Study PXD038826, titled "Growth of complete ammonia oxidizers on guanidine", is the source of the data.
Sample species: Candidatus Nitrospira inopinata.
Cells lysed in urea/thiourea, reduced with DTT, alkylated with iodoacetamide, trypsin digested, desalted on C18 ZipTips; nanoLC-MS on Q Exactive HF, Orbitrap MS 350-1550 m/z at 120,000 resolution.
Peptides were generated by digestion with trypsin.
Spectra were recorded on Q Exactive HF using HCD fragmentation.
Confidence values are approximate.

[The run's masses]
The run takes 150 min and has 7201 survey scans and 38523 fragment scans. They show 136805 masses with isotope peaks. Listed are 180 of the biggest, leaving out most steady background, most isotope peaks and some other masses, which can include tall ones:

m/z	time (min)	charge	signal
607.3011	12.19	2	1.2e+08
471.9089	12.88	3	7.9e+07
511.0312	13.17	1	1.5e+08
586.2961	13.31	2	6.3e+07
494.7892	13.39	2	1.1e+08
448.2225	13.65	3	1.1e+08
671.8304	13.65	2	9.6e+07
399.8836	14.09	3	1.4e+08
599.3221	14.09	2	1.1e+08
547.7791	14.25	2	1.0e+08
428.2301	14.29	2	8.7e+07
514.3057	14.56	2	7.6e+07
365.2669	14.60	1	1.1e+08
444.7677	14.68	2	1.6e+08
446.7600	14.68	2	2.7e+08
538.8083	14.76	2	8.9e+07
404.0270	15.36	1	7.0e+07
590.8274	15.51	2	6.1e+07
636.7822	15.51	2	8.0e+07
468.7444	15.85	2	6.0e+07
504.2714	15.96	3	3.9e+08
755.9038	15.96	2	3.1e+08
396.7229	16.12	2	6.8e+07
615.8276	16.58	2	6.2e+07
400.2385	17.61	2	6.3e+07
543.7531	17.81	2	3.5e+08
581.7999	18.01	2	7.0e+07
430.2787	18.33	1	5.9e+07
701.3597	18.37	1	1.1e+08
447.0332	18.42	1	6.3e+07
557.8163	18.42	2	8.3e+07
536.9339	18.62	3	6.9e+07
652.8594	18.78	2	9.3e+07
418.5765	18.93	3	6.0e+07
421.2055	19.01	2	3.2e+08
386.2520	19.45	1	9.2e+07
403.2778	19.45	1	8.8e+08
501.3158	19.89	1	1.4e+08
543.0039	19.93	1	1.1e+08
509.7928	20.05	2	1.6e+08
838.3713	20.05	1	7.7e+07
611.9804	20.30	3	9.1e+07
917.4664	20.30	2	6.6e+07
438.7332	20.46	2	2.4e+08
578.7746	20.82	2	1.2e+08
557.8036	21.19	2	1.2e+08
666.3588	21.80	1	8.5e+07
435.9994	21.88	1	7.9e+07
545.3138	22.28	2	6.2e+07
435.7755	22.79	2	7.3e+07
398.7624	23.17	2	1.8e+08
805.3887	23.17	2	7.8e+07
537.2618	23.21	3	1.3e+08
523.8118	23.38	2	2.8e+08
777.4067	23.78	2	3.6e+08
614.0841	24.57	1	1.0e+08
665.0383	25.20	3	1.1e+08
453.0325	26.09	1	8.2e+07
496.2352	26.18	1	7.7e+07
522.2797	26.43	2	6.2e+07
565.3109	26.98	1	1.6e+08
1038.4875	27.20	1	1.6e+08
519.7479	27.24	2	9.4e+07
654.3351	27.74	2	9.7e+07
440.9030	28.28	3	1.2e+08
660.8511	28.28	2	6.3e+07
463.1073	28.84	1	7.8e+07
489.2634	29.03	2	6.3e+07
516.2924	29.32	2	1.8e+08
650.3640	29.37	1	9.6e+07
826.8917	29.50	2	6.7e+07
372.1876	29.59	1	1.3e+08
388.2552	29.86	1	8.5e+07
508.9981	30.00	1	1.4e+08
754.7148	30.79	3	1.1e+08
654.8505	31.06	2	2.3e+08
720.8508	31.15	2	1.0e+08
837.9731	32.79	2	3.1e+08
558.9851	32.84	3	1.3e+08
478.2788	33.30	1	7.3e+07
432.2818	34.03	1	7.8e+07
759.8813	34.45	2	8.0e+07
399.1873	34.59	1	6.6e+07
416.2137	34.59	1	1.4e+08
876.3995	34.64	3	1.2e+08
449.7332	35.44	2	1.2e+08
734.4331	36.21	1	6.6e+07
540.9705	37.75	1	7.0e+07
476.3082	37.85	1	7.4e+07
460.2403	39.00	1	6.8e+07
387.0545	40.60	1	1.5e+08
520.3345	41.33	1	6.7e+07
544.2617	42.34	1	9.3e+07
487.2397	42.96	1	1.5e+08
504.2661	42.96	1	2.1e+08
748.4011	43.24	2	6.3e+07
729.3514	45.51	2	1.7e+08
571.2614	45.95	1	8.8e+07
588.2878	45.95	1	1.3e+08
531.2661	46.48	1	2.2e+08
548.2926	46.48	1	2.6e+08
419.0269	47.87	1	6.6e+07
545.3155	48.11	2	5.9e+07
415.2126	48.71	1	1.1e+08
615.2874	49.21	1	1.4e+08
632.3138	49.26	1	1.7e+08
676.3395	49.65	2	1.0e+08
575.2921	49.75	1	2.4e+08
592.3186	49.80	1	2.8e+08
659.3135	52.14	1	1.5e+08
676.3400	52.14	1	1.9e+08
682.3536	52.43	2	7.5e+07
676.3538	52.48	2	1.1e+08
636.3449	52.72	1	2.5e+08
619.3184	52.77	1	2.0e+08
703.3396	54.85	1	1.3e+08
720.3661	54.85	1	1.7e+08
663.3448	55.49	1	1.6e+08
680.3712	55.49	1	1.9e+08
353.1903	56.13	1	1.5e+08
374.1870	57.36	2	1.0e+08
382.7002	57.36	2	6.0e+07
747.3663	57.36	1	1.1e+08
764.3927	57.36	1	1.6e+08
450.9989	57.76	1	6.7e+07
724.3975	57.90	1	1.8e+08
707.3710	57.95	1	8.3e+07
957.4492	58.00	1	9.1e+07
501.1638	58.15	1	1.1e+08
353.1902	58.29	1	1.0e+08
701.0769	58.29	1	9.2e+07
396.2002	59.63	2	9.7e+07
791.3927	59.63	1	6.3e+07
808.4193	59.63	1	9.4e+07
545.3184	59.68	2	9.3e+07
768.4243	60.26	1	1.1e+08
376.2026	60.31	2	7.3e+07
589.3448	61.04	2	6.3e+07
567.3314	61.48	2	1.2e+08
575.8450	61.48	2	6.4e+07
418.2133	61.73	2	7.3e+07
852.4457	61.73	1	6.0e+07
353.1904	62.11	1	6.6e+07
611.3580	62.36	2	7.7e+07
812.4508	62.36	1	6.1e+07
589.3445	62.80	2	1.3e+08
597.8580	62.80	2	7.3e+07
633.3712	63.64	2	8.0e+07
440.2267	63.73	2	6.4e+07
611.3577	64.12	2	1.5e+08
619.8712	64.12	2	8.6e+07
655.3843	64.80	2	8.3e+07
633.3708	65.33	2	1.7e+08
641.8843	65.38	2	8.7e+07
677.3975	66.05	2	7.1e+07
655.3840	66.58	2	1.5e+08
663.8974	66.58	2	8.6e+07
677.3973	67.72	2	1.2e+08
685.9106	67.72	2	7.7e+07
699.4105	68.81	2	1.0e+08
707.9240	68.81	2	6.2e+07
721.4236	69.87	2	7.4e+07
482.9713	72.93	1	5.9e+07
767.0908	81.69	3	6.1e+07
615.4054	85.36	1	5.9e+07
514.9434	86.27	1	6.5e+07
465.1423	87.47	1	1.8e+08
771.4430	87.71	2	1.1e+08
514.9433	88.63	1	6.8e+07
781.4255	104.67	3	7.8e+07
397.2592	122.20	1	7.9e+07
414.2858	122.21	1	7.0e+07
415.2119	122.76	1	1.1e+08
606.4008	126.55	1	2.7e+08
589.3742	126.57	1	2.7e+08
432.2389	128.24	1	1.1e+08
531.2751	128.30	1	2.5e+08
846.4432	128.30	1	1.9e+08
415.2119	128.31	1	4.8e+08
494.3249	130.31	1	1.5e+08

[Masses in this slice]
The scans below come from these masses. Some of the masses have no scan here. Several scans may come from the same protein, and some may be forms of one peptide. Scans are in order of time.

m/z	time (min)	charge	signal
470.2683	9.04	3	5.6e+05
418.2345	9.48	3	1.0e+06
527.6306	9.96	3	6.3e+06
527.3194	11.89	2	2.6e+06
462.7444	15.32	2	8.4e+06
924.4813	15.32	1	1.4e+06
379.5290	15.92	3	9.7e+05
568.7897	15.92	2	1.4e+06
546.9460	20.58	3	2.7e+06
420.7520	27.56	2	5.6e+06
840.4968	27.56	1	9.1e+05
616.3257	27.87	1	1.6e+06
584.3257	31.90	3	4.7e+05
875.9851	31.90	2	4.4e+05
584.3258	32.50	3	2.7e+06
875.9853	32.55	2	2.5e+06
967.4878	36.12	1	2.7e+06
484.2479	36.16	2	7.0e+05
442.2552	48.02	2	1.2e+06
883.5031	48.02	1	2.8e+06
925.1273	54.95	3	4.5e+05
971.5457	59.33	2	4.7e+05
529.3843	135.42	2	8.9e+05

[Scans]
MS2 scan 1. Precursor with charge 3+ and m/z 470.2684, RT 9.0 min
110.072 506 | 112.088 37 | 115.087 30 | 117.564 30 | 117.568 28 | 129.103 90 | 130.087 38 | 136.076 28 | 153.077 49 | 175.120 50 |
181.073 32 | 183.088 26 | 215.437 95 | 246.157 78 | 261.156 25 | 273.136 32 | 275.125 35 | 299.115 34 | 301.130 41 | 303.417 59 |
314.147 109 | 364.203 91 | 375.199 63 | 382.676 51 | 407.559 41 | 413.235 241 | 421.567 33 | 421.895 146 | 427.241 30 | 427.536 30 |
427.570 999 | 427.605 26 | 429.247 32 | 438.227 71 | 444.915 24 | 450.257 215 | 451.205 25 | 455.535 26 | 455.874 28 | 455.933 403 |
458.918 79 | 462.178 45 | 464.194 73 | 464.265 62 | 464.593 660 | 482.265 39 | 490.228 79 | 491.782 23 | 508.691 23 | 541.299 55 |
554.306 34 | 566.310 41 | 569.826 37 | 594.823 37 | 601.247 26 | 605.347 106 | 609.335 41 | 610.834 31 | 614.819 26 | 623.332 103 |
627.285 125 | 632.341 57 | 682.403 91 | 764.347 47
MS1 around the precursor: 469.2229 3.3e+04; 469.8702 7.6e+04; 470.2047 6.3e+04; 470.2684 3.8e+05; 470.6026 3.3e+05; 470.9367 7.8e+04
Hits: {"(+43.01)-RAGVGSRPRPAGGK": "40%"}
Protein: Small ribosomal subunit protein uS13 (rpsM, A0A0S4KUC8, Candidatus Nitrospira), if the peptide is right
Assigned peaks: R-NH3 immonium (112.09), y1-H2O+ (129.10), y1-NH3+ (130.09), y3+ (261.16), b7++ (364.20), b4+ (427.24), y5+ (429.25), p-H2O+++ (464.27), p-NH3+++ (464.59), b9-NH3++ (482.27), y10++ (491.78), b11-NH3++ (566.31), y12++ (569.83), b12-NH3++ (594.82), y13++ (605.35), b13-NH3++ (623.33), y7+ (682.40)

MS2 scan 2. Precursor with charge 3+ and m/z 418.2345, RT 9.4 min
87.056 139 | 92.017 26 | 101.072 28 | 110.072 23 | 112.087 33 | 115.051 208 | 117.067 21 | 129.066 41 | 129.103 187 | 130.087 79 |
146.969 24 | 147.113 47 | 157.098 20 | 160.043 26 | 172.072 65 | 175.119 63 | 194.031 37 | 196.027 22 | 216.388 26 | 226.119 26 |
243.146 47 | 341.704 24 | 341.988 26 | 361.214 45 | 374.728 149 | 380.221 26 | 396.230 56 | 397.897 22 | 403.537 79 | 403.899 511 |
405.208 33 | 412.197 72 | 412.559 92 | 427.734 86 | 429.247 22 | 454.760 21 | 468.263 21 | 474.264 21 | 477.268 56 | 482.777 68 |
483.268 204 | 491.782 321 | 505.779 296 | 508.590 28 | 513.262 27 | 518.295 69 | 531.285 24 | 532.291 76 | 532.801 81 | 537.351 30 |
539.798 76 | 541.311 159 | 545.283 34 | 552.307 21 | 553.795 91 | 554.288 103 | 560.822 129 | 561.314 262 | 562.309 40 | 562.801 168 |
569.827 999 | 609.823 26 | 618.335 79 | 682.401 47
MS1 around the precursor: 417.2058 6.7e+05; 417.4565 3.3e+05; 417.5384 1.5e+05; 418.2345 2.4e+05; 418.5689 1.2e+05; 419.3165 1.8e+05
Hits: {"(+43.01)-AGVGSRPRPAGGK": "85%"}
Protein: Small ribosomal subunit protein uS13 (rpsM, A0A0S4KUC8, Candidatus Nitrospira)
Assigned peaks: a1+ (87.06), internal AG-CO (101.07), R-NH3 immonium (112.09), b1+ (115.05), internal AG (129.07), y1-H2O+ (129.10), y1-NH3+ (130.09), y1+ (147.11), internal GV (157.10), b2+ (172.07), internal PAG (226.12), a3+ (243.15), y7++ (341.70), y11+++ (361.21), y12+++ (380.22), p-NH3+++ (412.56), y5+ (429.25), y9-NH3++ (454.76), y10-H2O++ (482.78), y10-NH3++ (483.27), y10++ (491.78), y11-NH3++ (532.80), y11++ (541.31), b12-NH3++ (545.28), b12++ (553.80), y12-H2O++ (560.82), y12-NH3++ (561.31), y12++ (569.83), y7+ (682.40)

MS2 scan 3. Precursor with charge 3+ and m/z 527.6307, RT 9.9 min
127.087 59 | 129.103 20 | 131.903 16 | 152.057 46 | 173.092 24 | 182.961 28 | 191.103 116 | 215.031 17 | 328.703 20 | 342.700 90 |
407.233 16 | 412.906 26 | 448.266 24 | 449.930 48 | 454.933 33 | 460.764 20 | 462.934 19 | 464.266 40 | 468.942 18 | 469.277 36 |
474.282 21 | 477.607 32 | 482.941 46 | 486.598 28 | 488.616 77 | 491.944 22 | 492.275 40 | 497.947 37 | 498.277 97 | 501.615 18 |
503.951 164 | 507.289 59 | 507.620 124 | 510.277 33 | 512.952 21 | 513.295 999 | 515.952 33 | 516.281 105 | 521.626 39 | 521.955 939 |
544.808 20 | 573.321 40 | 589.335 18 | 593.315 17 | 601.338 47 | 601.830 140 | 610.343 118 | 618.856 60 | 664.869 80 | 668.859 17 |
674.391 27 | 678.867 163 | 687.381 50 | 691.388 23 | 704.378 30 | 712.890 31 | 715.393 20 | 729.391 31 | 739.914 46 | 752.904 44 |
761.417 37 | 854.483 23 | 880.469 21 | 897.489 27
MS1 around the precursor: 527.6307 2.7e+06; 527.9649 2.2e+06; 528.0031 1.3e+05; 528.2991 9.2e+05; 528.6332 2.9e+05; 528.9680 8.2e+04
Hits: {"RAGVGSRPRPAGGK(+43.01)TA": "40%"}
Protein: Small ribosomal subunit protein uS13 (rpsM, A0A0S4KUC8, Candidatus Nitrospira), if the peptide is right
Assigned peaks: y2-H2O+ (173.09), y2+ (191.10), b7++ (342.70), b9-NH3++ (460.76), b9++ (469.28), b6-H2O+ (510.28), p-H2O+++ (521.63), p-NH3+++ (521.96), b11-NH3++ (544.81), b12-NH3++ (573.32), b13-H2O++ (601.34), b13-NH3++ (601.83), b13++ (610.34), y14-NH3++ (668.86), b14-NH3++ (687.38), y15-NH3++ (704.38), y15++ (712.89), y9-NH3+ (880.47), y9+ (897.49)

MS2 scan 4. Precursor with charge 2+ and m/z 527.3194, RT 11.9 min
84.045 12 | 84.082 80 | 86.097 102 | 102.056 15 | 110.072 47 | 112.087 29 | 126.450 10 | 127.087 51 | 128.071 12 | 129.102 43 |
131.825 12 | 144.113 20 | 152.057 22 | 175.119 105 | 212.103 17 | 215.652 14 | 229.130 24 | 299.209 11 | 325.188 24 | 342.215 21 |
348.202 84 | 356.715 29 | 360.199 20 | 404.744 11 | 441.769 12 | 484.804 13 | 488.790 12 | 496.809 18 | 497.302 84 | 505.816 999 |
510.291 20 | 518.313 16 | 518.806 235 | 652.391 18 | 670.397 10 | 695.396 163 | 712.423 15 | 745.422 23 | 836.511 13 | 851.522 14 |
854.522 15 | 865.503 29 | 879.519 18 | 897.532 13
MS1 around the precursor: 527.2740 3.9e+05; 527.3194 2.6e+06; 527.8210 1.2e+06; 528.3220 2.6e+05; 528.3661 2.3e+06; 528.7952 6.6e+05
Hits: {"K(+43.01)GLPVRGQR": "65%", "(+43.01)-KGLPVRGQR": "25%"}
The doubt is over which residue is modified.
Protein: Small ribosomal subunit protein uS13 (rpsM, A0A0S4KUC8, Candidatus Nitrospira)
Assigned peaks for the first candidate: Q-NH3 immonium (84.05), L/I immonium (86.10), R-NH3 immonium (112.09), a1+ (144.11), y1+ (175.12), b2-NH3+ (212.10), b2+ (229.13), b3-NH3+ (325.19), b3+ (342.22), y6-NH3++ (348.20), y6++ (356.72), y3+ (360.20), y7-NH3++ (404.74), y8++ (441.77), p-H2O++ (518.31), p-NH3++ (518.81), y6-NH3+ (695.40), y6+ (712.42), a8+ (851.52), y8-NH3+ (865.50), b8+ (879.52)

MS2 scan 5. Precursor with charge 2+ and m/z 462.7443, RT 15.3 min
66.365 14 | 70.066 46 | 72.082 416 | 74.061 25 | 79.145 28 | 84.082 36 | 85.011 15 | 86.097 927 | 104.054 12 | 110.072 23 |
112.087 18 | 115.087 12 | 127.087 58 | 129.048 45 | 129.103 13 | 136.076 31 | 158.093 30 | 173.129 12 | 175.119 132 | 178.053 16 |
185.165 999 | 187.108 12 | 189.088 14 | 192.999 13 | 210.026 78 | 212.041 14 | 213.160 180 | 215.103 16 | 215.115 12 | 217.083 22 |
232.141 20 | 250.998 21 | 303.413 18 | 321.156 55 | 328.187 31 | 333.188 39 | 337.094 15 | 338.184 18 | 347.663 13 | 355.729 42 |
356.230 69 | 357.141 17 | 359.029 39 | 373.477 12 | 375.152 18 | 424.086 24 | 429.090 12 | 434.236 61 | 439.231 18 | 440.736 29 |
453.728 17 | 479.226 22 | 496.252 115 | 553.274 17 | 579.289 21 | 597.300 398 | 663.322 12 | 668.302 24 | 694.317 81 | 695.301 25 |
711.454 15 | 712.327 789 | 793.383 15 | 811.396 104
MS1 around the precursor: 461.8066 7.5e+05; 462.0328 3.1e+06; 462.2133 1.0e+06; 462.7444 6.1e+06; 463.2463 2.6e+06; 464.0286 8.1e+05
Hits: {"LVDTGTYR": "99%"}
Protein: Small ribosomal subunit protein uS13 (rpsM, A0A0S4KUC8, Candidatus Nitrospira)
Assigned peaks: V immonium (72.08), T immonium (74.06), L/I immonium (86.10), R-NH3 immonium (112.09), Y immonium (136.08), y1-NH3+ (158.09), y1+ (175.12), a2+ (185.17), internal VD-CO (187.11), internal DT-CO (189.09), b2+ (213.16), internal VD (215.10), internal DT (217.08), y2-NH3+ (321.16), b3+ (328.19), y2+ (338.18), y6-H2O++ (347.66), internal DTGT (375.15), y3+ (439.23), y4-NH3+ (479.23), y4+ (496.25), y5-H2O+ (579.29), y5+ (597.30), y6-H2O+ (694.32), y6-NH3+ (695.30), y6+ (712.33), y7-H2O+ (793.38), y7+ (811.40)

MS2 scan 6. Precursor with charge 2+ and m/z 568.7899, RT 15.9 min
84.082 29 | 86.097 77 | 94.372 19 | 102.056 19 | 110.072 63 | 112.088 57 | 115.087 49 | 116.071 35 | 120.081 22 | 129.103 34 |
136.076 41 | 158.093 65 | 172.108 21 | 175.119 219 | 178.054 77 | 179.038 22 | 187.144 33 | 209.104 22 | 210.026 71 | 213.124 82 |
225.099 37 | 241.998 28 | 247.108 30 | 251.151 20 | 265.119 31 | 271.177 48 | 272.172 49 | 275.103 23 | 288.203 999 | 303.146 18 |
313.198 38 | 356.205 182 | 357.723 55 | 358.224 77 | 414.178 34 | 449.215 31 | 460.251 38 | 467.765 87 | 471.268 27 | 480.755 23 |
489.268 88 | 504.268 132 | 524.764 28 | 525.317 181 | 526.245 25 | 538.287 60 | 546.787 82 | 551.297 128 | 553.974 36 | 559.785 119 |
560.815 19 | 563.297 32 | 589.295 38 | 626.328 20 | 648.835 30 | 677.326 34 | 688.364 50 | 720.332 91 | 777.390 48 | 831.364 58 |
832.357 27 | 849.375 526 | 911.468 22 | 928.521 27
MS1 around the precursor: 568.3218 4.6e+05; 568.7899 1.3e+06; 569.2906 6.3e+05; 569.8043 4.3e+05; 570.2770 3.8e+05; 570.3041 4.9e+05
Hits: {"EYRVEGDLR": "95%"}
Protein: Small ribosomal subunit protein uS13 (rpsM, A0A0S4KUC8, Candidatus Nitrospira)
Assigned peaks: L/I immonium (86.10), a1+ (102.06), R-NH3 immonium (112.09), Y immonium (136.08), y1-NH3+ (158.09), y1+ (175.12), a2+ (265.12), y2-NH3+ (271.18), b2-H2O+ (275.10), y2+ (288.20), b3+ (449.22), y4+ (460.25), y8++ (504.27), p-H2O++ (559.79), y5+ (589.30), b5+ (677.33), y6+ (688.36), b7-H2O+ (831.36), b7+ (849.38)

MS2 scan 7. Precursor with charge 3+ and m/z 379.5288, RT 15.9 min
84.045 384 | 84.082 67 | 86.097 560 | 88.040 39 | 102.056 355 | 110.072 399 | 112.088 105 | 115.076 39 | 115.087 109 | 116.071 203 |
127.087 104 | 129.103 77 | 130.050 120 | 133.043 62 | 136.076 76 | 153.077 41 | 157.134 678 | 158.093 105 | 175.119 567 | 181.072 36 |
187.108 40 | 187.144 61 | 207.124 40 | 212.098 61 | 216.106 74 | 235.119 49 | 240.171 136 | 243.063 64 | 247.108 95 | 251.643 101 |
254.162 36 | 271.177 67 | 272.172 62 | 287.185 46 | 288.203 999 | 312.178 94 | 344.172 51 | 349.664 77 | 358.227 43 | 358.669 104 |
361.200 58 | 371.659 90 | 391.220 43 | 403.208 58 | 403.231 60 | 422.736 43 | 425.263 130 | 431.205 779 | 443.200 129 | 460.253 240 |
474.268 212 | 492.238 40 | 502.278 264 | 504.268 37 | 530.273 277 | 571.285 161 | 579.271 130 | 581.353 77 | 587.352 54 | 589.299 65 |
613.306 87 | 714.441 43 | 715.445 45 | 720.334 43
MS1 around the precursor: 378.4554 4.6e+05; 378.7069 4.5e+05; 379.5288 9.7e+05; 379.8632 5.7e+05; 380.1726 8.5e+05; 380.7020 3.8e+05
Same neutral mass as scan 6, at another charge and at about the same time. The peaks in common include that scan's y1+, y2+, y4+, y5+ and y8++.
Hits: {"EYRVEGDLR": "99%"}
Protein: Small ribosomal subunit protein uS13 (rpsM, A0A0S4KUC8, Candidatus Nitrospira)
Assigned peaks: E-H2O immonium (84.05), L/I immonium (86.10), D immonium (88.04), a1+ (102.06), R-NH3 immonium (112.09), Y immonium (136.08), y1-NH3+ (158.09), y1+ (175.12), b3-H2O++ (216.11), y2-NH3+ (271.18), y2+ (288.20), b6-H2O++ (358.67), y3+ (403.23), y7++ (422.74), b3-H2O+ (431.21), y4+ (460.25), y8++ (504.27), b4-H2O+ (530.27), y5-H2O+ (571.29), y5+ (589.30)

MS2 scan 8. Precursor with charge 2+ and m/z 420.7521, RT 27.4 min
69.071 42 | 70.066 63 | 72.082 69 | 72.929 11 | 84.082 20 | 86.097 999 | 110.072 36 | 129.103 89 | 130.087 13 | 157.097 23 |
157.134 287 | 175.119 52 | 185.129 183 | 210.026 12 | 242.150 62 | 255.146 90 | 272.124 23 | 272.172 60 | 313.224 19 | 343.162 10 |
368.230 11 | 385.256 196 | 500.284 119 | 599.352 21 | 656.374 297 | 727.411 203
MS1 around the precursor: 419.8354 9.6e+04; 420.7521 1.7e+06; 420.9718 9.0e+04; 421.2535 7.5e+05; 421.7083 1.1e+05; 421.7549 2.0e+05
Hits: {"IAGVDLPR": "99%"}
Protein: Small ribosomal subunit protein uS13 (rpsM, A0A0S4KUC8, Candidatus Nitrospira)
Assigned peaks: P immonium (70.07), V immonium (72.08), L/I immonium (86.10), internal GV-CO (129.10), internal GV (157.10), a2+ (157.13), y1+ (175.12), b2+ (185.13), b3+ (242.15), y2-NH3+ (255.15), internal GVD (272.12), y2+ (272.17), internal AGVD (343.16), y3-NH3+ (368.23), y3+ (385.26), y4+ (500.28), y5+ (599.35), y6+ (656.37), y7+ (727.41)

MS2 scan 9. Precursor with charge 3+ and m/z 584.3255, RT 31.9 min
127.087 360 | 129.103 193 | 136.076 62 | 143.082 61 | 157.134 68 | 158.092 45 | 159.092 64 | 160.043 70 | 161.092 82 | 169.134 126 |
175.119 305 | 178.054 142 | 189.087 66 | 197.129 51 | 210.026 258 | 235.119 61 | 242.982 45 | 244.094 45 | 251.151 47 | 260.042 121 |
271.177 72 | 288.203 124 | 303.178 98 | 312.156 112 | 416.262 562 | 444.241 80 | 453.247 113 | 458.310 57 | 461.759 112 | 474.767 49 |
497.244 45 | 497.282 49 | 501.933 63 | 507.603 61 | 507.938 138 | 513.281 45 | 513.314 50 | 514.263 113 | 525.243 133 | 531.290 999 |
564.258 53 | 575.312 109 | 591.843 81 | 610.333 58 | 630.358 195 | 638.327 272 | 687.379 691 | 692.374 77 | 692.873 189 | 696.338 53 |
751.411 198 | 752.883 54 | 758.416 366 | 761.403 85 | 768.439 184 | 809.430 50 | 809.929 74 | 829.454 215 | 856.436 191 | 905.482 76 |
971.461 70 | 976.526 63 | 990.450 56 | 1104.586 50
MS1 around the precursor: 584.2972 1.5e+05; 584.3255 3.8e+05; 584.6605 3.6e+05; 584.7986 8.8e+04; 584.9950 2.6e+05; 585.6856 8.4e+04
Hits: no peptide assigned

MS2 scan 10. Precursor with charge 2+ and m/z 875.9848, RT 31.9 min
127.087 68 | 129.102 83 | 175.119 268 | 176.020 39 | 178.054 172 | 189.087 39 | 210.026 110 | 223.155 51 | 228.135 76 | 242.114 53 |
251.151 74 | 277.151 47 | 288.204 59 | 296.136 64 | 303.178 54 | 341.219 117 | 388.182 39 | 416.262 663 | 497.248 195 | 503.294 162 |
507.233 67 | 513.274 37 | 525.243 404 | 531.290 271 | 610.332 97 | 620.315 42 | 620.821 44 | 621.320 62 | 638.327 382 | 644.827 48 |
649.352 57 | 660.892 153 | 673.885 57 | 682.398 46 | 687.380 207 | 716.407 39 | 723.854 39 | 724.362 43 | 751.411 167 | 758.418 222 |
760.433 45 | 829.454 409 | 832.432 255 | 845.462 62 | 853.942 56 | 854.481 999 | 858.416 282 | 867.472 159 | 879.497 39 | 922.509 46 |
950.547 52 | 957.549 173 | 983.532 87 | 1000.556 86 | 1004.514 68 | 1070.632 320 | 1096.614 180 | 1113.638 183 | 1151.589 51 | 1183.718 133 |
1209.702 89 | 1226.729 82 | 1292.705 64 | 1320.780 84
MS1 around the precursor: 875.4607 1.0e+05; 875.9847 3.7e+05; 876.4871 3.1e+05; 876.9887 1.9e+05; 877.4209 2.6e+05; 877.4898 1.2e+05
Hits: {"TSAQHILK(+43.01)AAGVDGAIR": "90%"}
Protein: Small ribosomal subunit protein uS13 (rpsM, A0A0S4KUC8, Candidatus Nitrospira)
Assigned peaks: y1+ (175.12), b2+ (189.09), internal HI-CO (223.16), internal AGV (228.14), b3-H2O+ (242.11), internal HI (251.15), y2+ (288.20), b4+ (388.18), y4+ (416.26), a5+ (497.25), b5-H2O+ (507.23), y5-H2O+ (513.27), b5+ (525.24), y5+ (531.29), a6+ (610.33), b6-H2O+ (620.32), b6+ (638.33), y13-NH3++ (673.89), y13++ (682.40), y7+ (687.38), b7+ (751.41), y8+ (758.42), y9+ (829.45), p-NH3++ (867.47), b8+ (922.51), y10-NH3+ (983.53), y10+ (1000.56), y11-NH3+ (1096.61), y11+ (1113.64), y12-NH3+ (1209.70), y12+ (1226.73)

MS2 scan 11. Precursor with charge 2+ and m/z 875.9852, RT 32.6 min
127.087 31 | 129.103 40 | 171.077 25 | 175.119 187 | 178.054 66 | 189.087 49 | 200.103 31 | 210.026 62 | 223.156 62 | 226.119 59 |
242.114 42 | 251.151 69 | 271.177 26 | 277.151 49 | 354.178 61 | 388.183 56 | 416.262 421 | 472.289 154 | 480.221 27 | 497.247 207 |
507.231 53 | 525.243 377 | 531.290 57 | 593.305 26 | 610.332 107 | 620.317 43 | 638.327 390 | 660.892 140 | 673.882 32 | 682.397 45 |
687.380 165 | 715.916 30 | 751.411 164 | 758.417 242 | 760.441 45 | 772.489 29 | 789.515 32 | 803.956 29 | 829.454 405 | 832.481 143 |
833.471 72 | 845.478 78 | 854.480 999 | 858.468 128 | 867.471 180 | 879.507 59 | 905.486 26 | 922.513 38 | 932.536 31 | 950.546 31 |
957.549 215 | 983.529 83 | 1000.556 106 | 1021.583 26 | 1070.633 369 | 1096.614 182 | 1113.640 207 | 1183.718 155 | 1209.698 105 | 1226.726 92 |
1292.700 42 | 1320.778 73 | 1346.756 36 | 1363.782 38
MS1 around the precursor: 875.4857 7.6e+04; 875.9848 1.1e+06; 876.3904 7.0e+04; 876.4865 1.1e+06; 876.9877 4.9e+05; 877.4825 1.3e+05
The same precursor as scan 10. Shared peaks include scan 10's y5+, y7+, y8+, y9+, y10+, y11+, y12+ and y13++.
Hits: {"TSAQHILK(+43.01)AAGVDGAIR": "90%"}
Protein: Small ribosomal subunit protein uS13 (rpsM, A0A0S4KUC8, Candidatus Nitrospira)
Assigned peaks: b2-H2O+ (171.08), y1+ (175.12), b2+ (189.09), internal AQ (200.10), internal HI-CO (223.16), b3-H2O+ (242.11), internal HI (251.15), y2-NH3+ (271.18), b4+ (388.18), y4+ (416.26), a5+ (497.25), b5-H2O+ (507.23), b5+ (525.24), y5+ (531.29), a6+ (610.33), b6-H2O+ (620.32), b6+ (638.33), y13-NH3++ (673.88), y13++ (682.40), y7+ (687.38), b7+ (751.41), y8+ (758.42), y9+ (829.45), p-NH3++ (867.47), b8-NH3+ (905.49), b8+ (922.51), y10-NH3+ (983.53), y10+ (1000.56), y11-NH3+ (1096.61), y11+ (1113.64), y12-NH3+ (1209.70), y12+ (1226.73), y13-NH3+ (1346.76), y13+ (1363.78)

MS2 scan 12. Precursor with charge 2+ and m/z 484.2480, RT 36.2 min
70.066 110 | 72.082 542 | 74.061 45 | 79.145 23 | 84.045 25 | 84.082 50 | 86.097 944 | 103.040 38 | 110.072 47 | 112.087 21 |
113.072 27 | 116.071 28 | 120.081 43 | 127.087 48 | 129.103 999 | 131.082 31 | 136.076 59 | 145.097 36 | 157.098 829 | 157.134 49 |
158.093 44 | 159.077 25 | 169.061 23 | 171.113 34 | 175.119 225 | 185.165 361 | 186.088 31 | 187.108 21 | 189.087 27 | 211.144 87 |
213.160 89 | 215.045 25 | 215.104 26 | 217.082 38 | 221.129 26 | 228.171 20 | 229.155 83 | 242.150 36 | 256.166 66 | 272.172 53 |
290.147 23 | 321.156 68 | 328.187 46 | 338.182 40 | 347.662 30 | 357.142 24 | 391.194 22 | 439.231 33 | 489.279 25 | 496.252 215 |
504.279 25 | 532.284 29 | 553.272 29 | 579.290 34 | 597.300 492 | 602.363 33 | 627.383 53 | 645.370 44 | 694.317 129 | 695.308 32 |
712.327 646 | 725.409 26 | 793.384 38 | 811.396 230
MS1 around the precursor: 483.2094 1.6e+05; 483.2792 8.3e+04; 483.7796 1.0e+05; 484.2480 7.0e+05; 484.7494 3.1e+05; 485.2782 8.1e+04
Relative to scan 5, the neutral mass is about 43.01 Da heavier. Shared peaks include that scan's y1+, y2+, y3+, y4+, y5+, y6+ and y7+. Shifted by that mass: scan 5's b2+ to 256.17.
Hits: {"(+43.01)-LVDTGTYR": "85%"}
Protein: Small ribosomal subunit protein uS13 (rpsM, A0A0S4KUC8, Candidatus Nitrospira)
Assigned peaks: V immonium (72.08), T immonium (74.06), L/I immonium (86.10), R-NH3 immonium (112.09), a1+ (129.10), internal TG-CO (131.08), Y immonium (136.08), b1+ (157.10), y1-NH3+ (158.09), internal TG (159.08), y1+ (175.12), internal VD-CO (187.11), internal DT-CO (189.09), internal VD (215.10), internal DT (217.08), a2+ (228.17), b2+ (256.17), y5-H2O++ (290.15), y2-NH3+ (321.16), y2+ (338.18), y6-H2O++ (347.66), y3+ (439.23), y4+ (496.25), y5-H2O+ (579.29), y5+ (597.30), y6-H2O+ (694.32), y6+ (712.33), y7+ (811.40)

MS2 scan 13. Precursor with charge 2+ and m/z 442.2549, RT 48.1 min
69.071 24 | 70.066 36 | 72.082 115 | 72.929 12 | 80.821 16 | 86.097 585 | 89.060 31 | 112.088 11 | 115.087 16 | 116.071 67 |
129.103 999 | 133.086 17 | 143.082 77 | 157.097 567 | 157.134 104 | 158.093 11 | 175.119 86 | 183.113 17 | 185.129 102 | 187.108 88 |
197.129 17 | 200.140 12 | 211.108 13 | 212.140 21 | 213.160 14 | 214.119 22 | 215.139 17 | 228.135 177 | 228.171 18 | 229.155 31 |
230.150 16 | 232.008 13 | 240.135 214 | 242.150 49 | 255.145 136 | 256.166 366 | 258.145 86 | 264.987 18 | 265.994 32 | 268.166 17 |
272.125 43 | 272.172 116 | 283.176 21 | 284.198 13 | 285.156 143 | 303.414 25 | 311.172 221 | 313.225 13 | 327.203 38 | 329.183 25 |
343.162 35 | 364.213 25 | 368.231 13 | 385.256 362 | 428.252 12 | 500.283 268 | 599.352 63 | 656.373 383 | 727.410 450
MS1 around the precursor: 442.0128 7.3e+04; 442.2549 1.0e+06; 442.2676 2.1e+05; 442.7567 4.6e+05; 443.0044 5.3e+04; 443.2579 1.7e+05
Relative to scan 8, this peptide measures about 43.01 Da heavier. The peaks in common include scan 8's y1+, y2+, y3+, y4+, y5+, y6+ and y7+. Shifted by that mass: scan 8's b2+ to 228.14, b3+ to 285.16.
Hits: {"(+43.01)-IAGVDLPR": "90%"}
Protein: Small ribosomal subunit protein uS13 (rpsM, A0A0S4KUC8, Candidatus Nitrospira)
Assigned peaks: P immonium (70.07), V immonium (72.08), L/I immonium (86.10), R-NH3 immonium (112.09), a1+ (129.10), b1+ (157.10), y1-NH3+ (158.09), y1+ (175.12), a2+ (200.14), b2+ (228.14), y2-NH3+ (255.15), internal GVD (272.13), y2+ (272.17), b3+ (285.16), internal AGVD (343.16), y7++ (364.21), y3-NH3+ (368.23), y3+ (385.26), y4+ (500.28), y5+ (599.35), y6+ (656.37), y7+ (727.41)

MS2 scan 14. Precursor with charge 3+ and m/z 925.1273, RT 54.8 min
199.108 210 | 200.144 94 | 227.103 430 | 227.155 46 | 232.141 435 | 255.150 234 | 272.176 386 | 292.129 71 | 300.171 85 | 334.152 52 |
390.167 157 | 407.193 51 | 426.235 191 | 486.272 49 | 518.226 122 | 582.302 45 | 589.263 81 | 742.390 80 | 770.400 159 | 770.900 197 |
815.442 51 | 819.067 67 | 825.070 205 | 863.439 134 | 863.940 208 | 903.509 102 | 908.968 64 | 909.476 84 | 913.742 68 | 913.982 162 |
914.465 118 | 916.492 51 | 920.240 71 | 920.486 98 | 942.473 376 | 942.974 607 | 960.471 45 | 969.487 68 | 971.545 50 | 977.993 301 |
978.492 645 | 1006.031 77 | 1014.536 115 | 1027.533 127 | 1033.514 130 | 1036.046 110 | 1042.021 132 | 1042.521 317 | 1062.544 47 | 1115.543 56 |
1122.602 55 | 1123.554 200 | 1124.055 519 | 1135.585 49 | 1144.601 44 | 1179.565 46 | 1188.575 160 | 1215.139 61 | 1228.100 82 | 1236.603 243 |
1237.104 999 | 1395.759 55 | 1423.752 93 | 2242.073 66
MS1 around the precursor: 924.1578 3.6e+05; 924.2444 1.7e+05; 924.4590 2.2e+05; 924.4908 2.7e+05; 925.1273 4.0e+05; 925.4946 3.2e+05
Hits: {"WLPEYQAGTWGPVEADRLIQNDGR as its M+2 isotope": "90%"}
Protein: Glucose-6-phosphate 1-dehydrogenase (zwf, A0A0S4KSH0, Candidatus Nitrospira)
Assigned peaks: y2+ (232.14), a2+ (272.18), b2+ (300.17), internal PEY (390.17), y8++ (486.27), internal PEYQ (518.23), internal PEYQA (589.26), y14++ (770.40), y14++ 13C (770.90), y7+ (815.44), y15++ (863.44), y15++ 13C (863.94), y17++ (942.47), y17++ 13C (942.97), y18-NH3++ (969.49), y8+ (971.55), y18++ (977.99), y18++ 13C (978.49), y19-NH3++ (1033.51), y19++ (1042.02), y19++ 13C (1042.52), y20++ (1123.55), y20++ 13C (1124.06), y21-NH3++ (1179.57), y22++ (1236.60), y22++ 13C (1237.10)

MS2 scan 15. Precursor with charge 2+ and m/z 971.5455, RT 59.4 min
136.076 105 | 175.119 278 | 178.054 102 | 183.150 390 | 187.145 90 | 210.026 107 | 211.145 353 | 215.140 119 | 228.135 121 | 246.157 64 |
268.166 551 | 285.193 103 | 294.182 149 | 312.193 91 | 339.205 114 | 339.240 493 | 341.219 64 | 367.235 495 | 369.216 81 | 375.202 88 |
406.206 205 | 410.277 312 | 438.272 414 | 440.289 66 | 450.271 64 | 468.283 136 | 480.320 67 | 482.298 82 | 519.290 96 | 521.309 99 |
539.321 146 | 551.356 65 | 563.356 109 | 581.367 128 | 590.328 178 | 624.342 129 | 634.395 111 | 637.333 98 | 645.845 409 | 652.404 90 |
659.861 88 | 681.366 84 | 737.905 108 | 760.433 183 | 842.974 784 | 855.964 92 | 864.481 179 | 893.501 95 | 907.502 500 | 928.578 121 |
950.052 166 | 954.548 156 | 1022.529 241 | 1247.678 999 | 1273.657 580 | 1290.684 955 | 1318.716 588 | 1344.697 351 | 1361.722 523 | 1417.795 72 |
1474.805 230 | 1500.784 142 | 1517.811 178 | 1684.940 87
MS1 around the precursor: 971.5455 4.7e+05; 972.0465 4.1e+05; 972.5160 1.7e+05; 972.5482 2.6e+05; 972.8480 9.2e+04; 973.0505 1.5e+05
Hits: no reliable match

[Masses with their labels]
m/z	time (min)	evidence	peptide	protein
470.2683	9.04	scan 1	(+43.01)-RAGVGSRPRPAGGK (only a guess)	rpsM, if the peptide is right
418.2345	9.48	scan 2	(+43.01)-AGVGSRPRPAGGK	rpsM
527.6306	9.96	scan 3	RAGVGSRPRPAGGK(+43.01)TA (only a guess)	rpsM, if the peptide is right
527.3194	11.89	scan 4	K(+43.01)GLPVRGQR (site uncertain)	rpsM
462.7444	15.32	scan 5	LVDTGTYR	rpsM
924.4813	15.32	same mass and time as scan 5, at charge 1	LVDTGTYR	rpsM
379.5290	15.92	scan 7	EYRVEGDLR	rpsM
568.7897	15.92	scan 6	EYRVEGDLR	rpsM
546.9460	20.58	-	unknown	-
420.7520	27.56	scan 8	IAGVDLPR	rpsM
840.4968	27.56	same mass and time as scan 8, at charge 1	IAGVDLPR	rpsM
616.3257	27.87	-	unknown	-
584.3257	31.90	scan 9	unknown	-
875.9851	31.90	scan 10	TSAQHILK(+43.01)AAGVDGAIR	rpsM
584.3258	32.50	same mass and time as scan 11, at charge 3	TSAQHILK(+43.01)AAGVDGAIR	rpsM
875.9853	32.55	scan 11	TSAQHILK(+43.01)AAGVDGAIR	rpsM
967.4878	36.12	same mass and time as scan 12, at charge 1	(+43.01)-LVDTGTYR	rpsM
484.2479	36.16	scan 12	(+43.01)-LVDTGTYR	rpsM
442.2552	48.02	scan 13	(+43.01)-IAGVDLPR	rpsM
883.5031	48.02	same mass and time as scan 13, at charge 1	(+43.01)-IAGVDLPR	rpsM
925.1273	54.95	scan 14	WLPEYQAGTWGPVEADRLIQNDGR as its M+2 isotope	zwf
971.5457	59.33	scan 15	unknown	-
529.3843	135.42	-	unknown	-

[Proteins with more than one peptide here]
- Scans 2, 4, 5, 6, 7, 8, 10, 11, 12 and 13: 6 peptides of Small ribosomal subunit protein uS13 (rpsM, A0A0S4KUC8, Candidatus Nitrospira). These scans cover residues 4-11, 28-44, 63-71, 81-88, 94-102 and 115-127 of its 129 residues. Scans 1 and 3 may belong here too.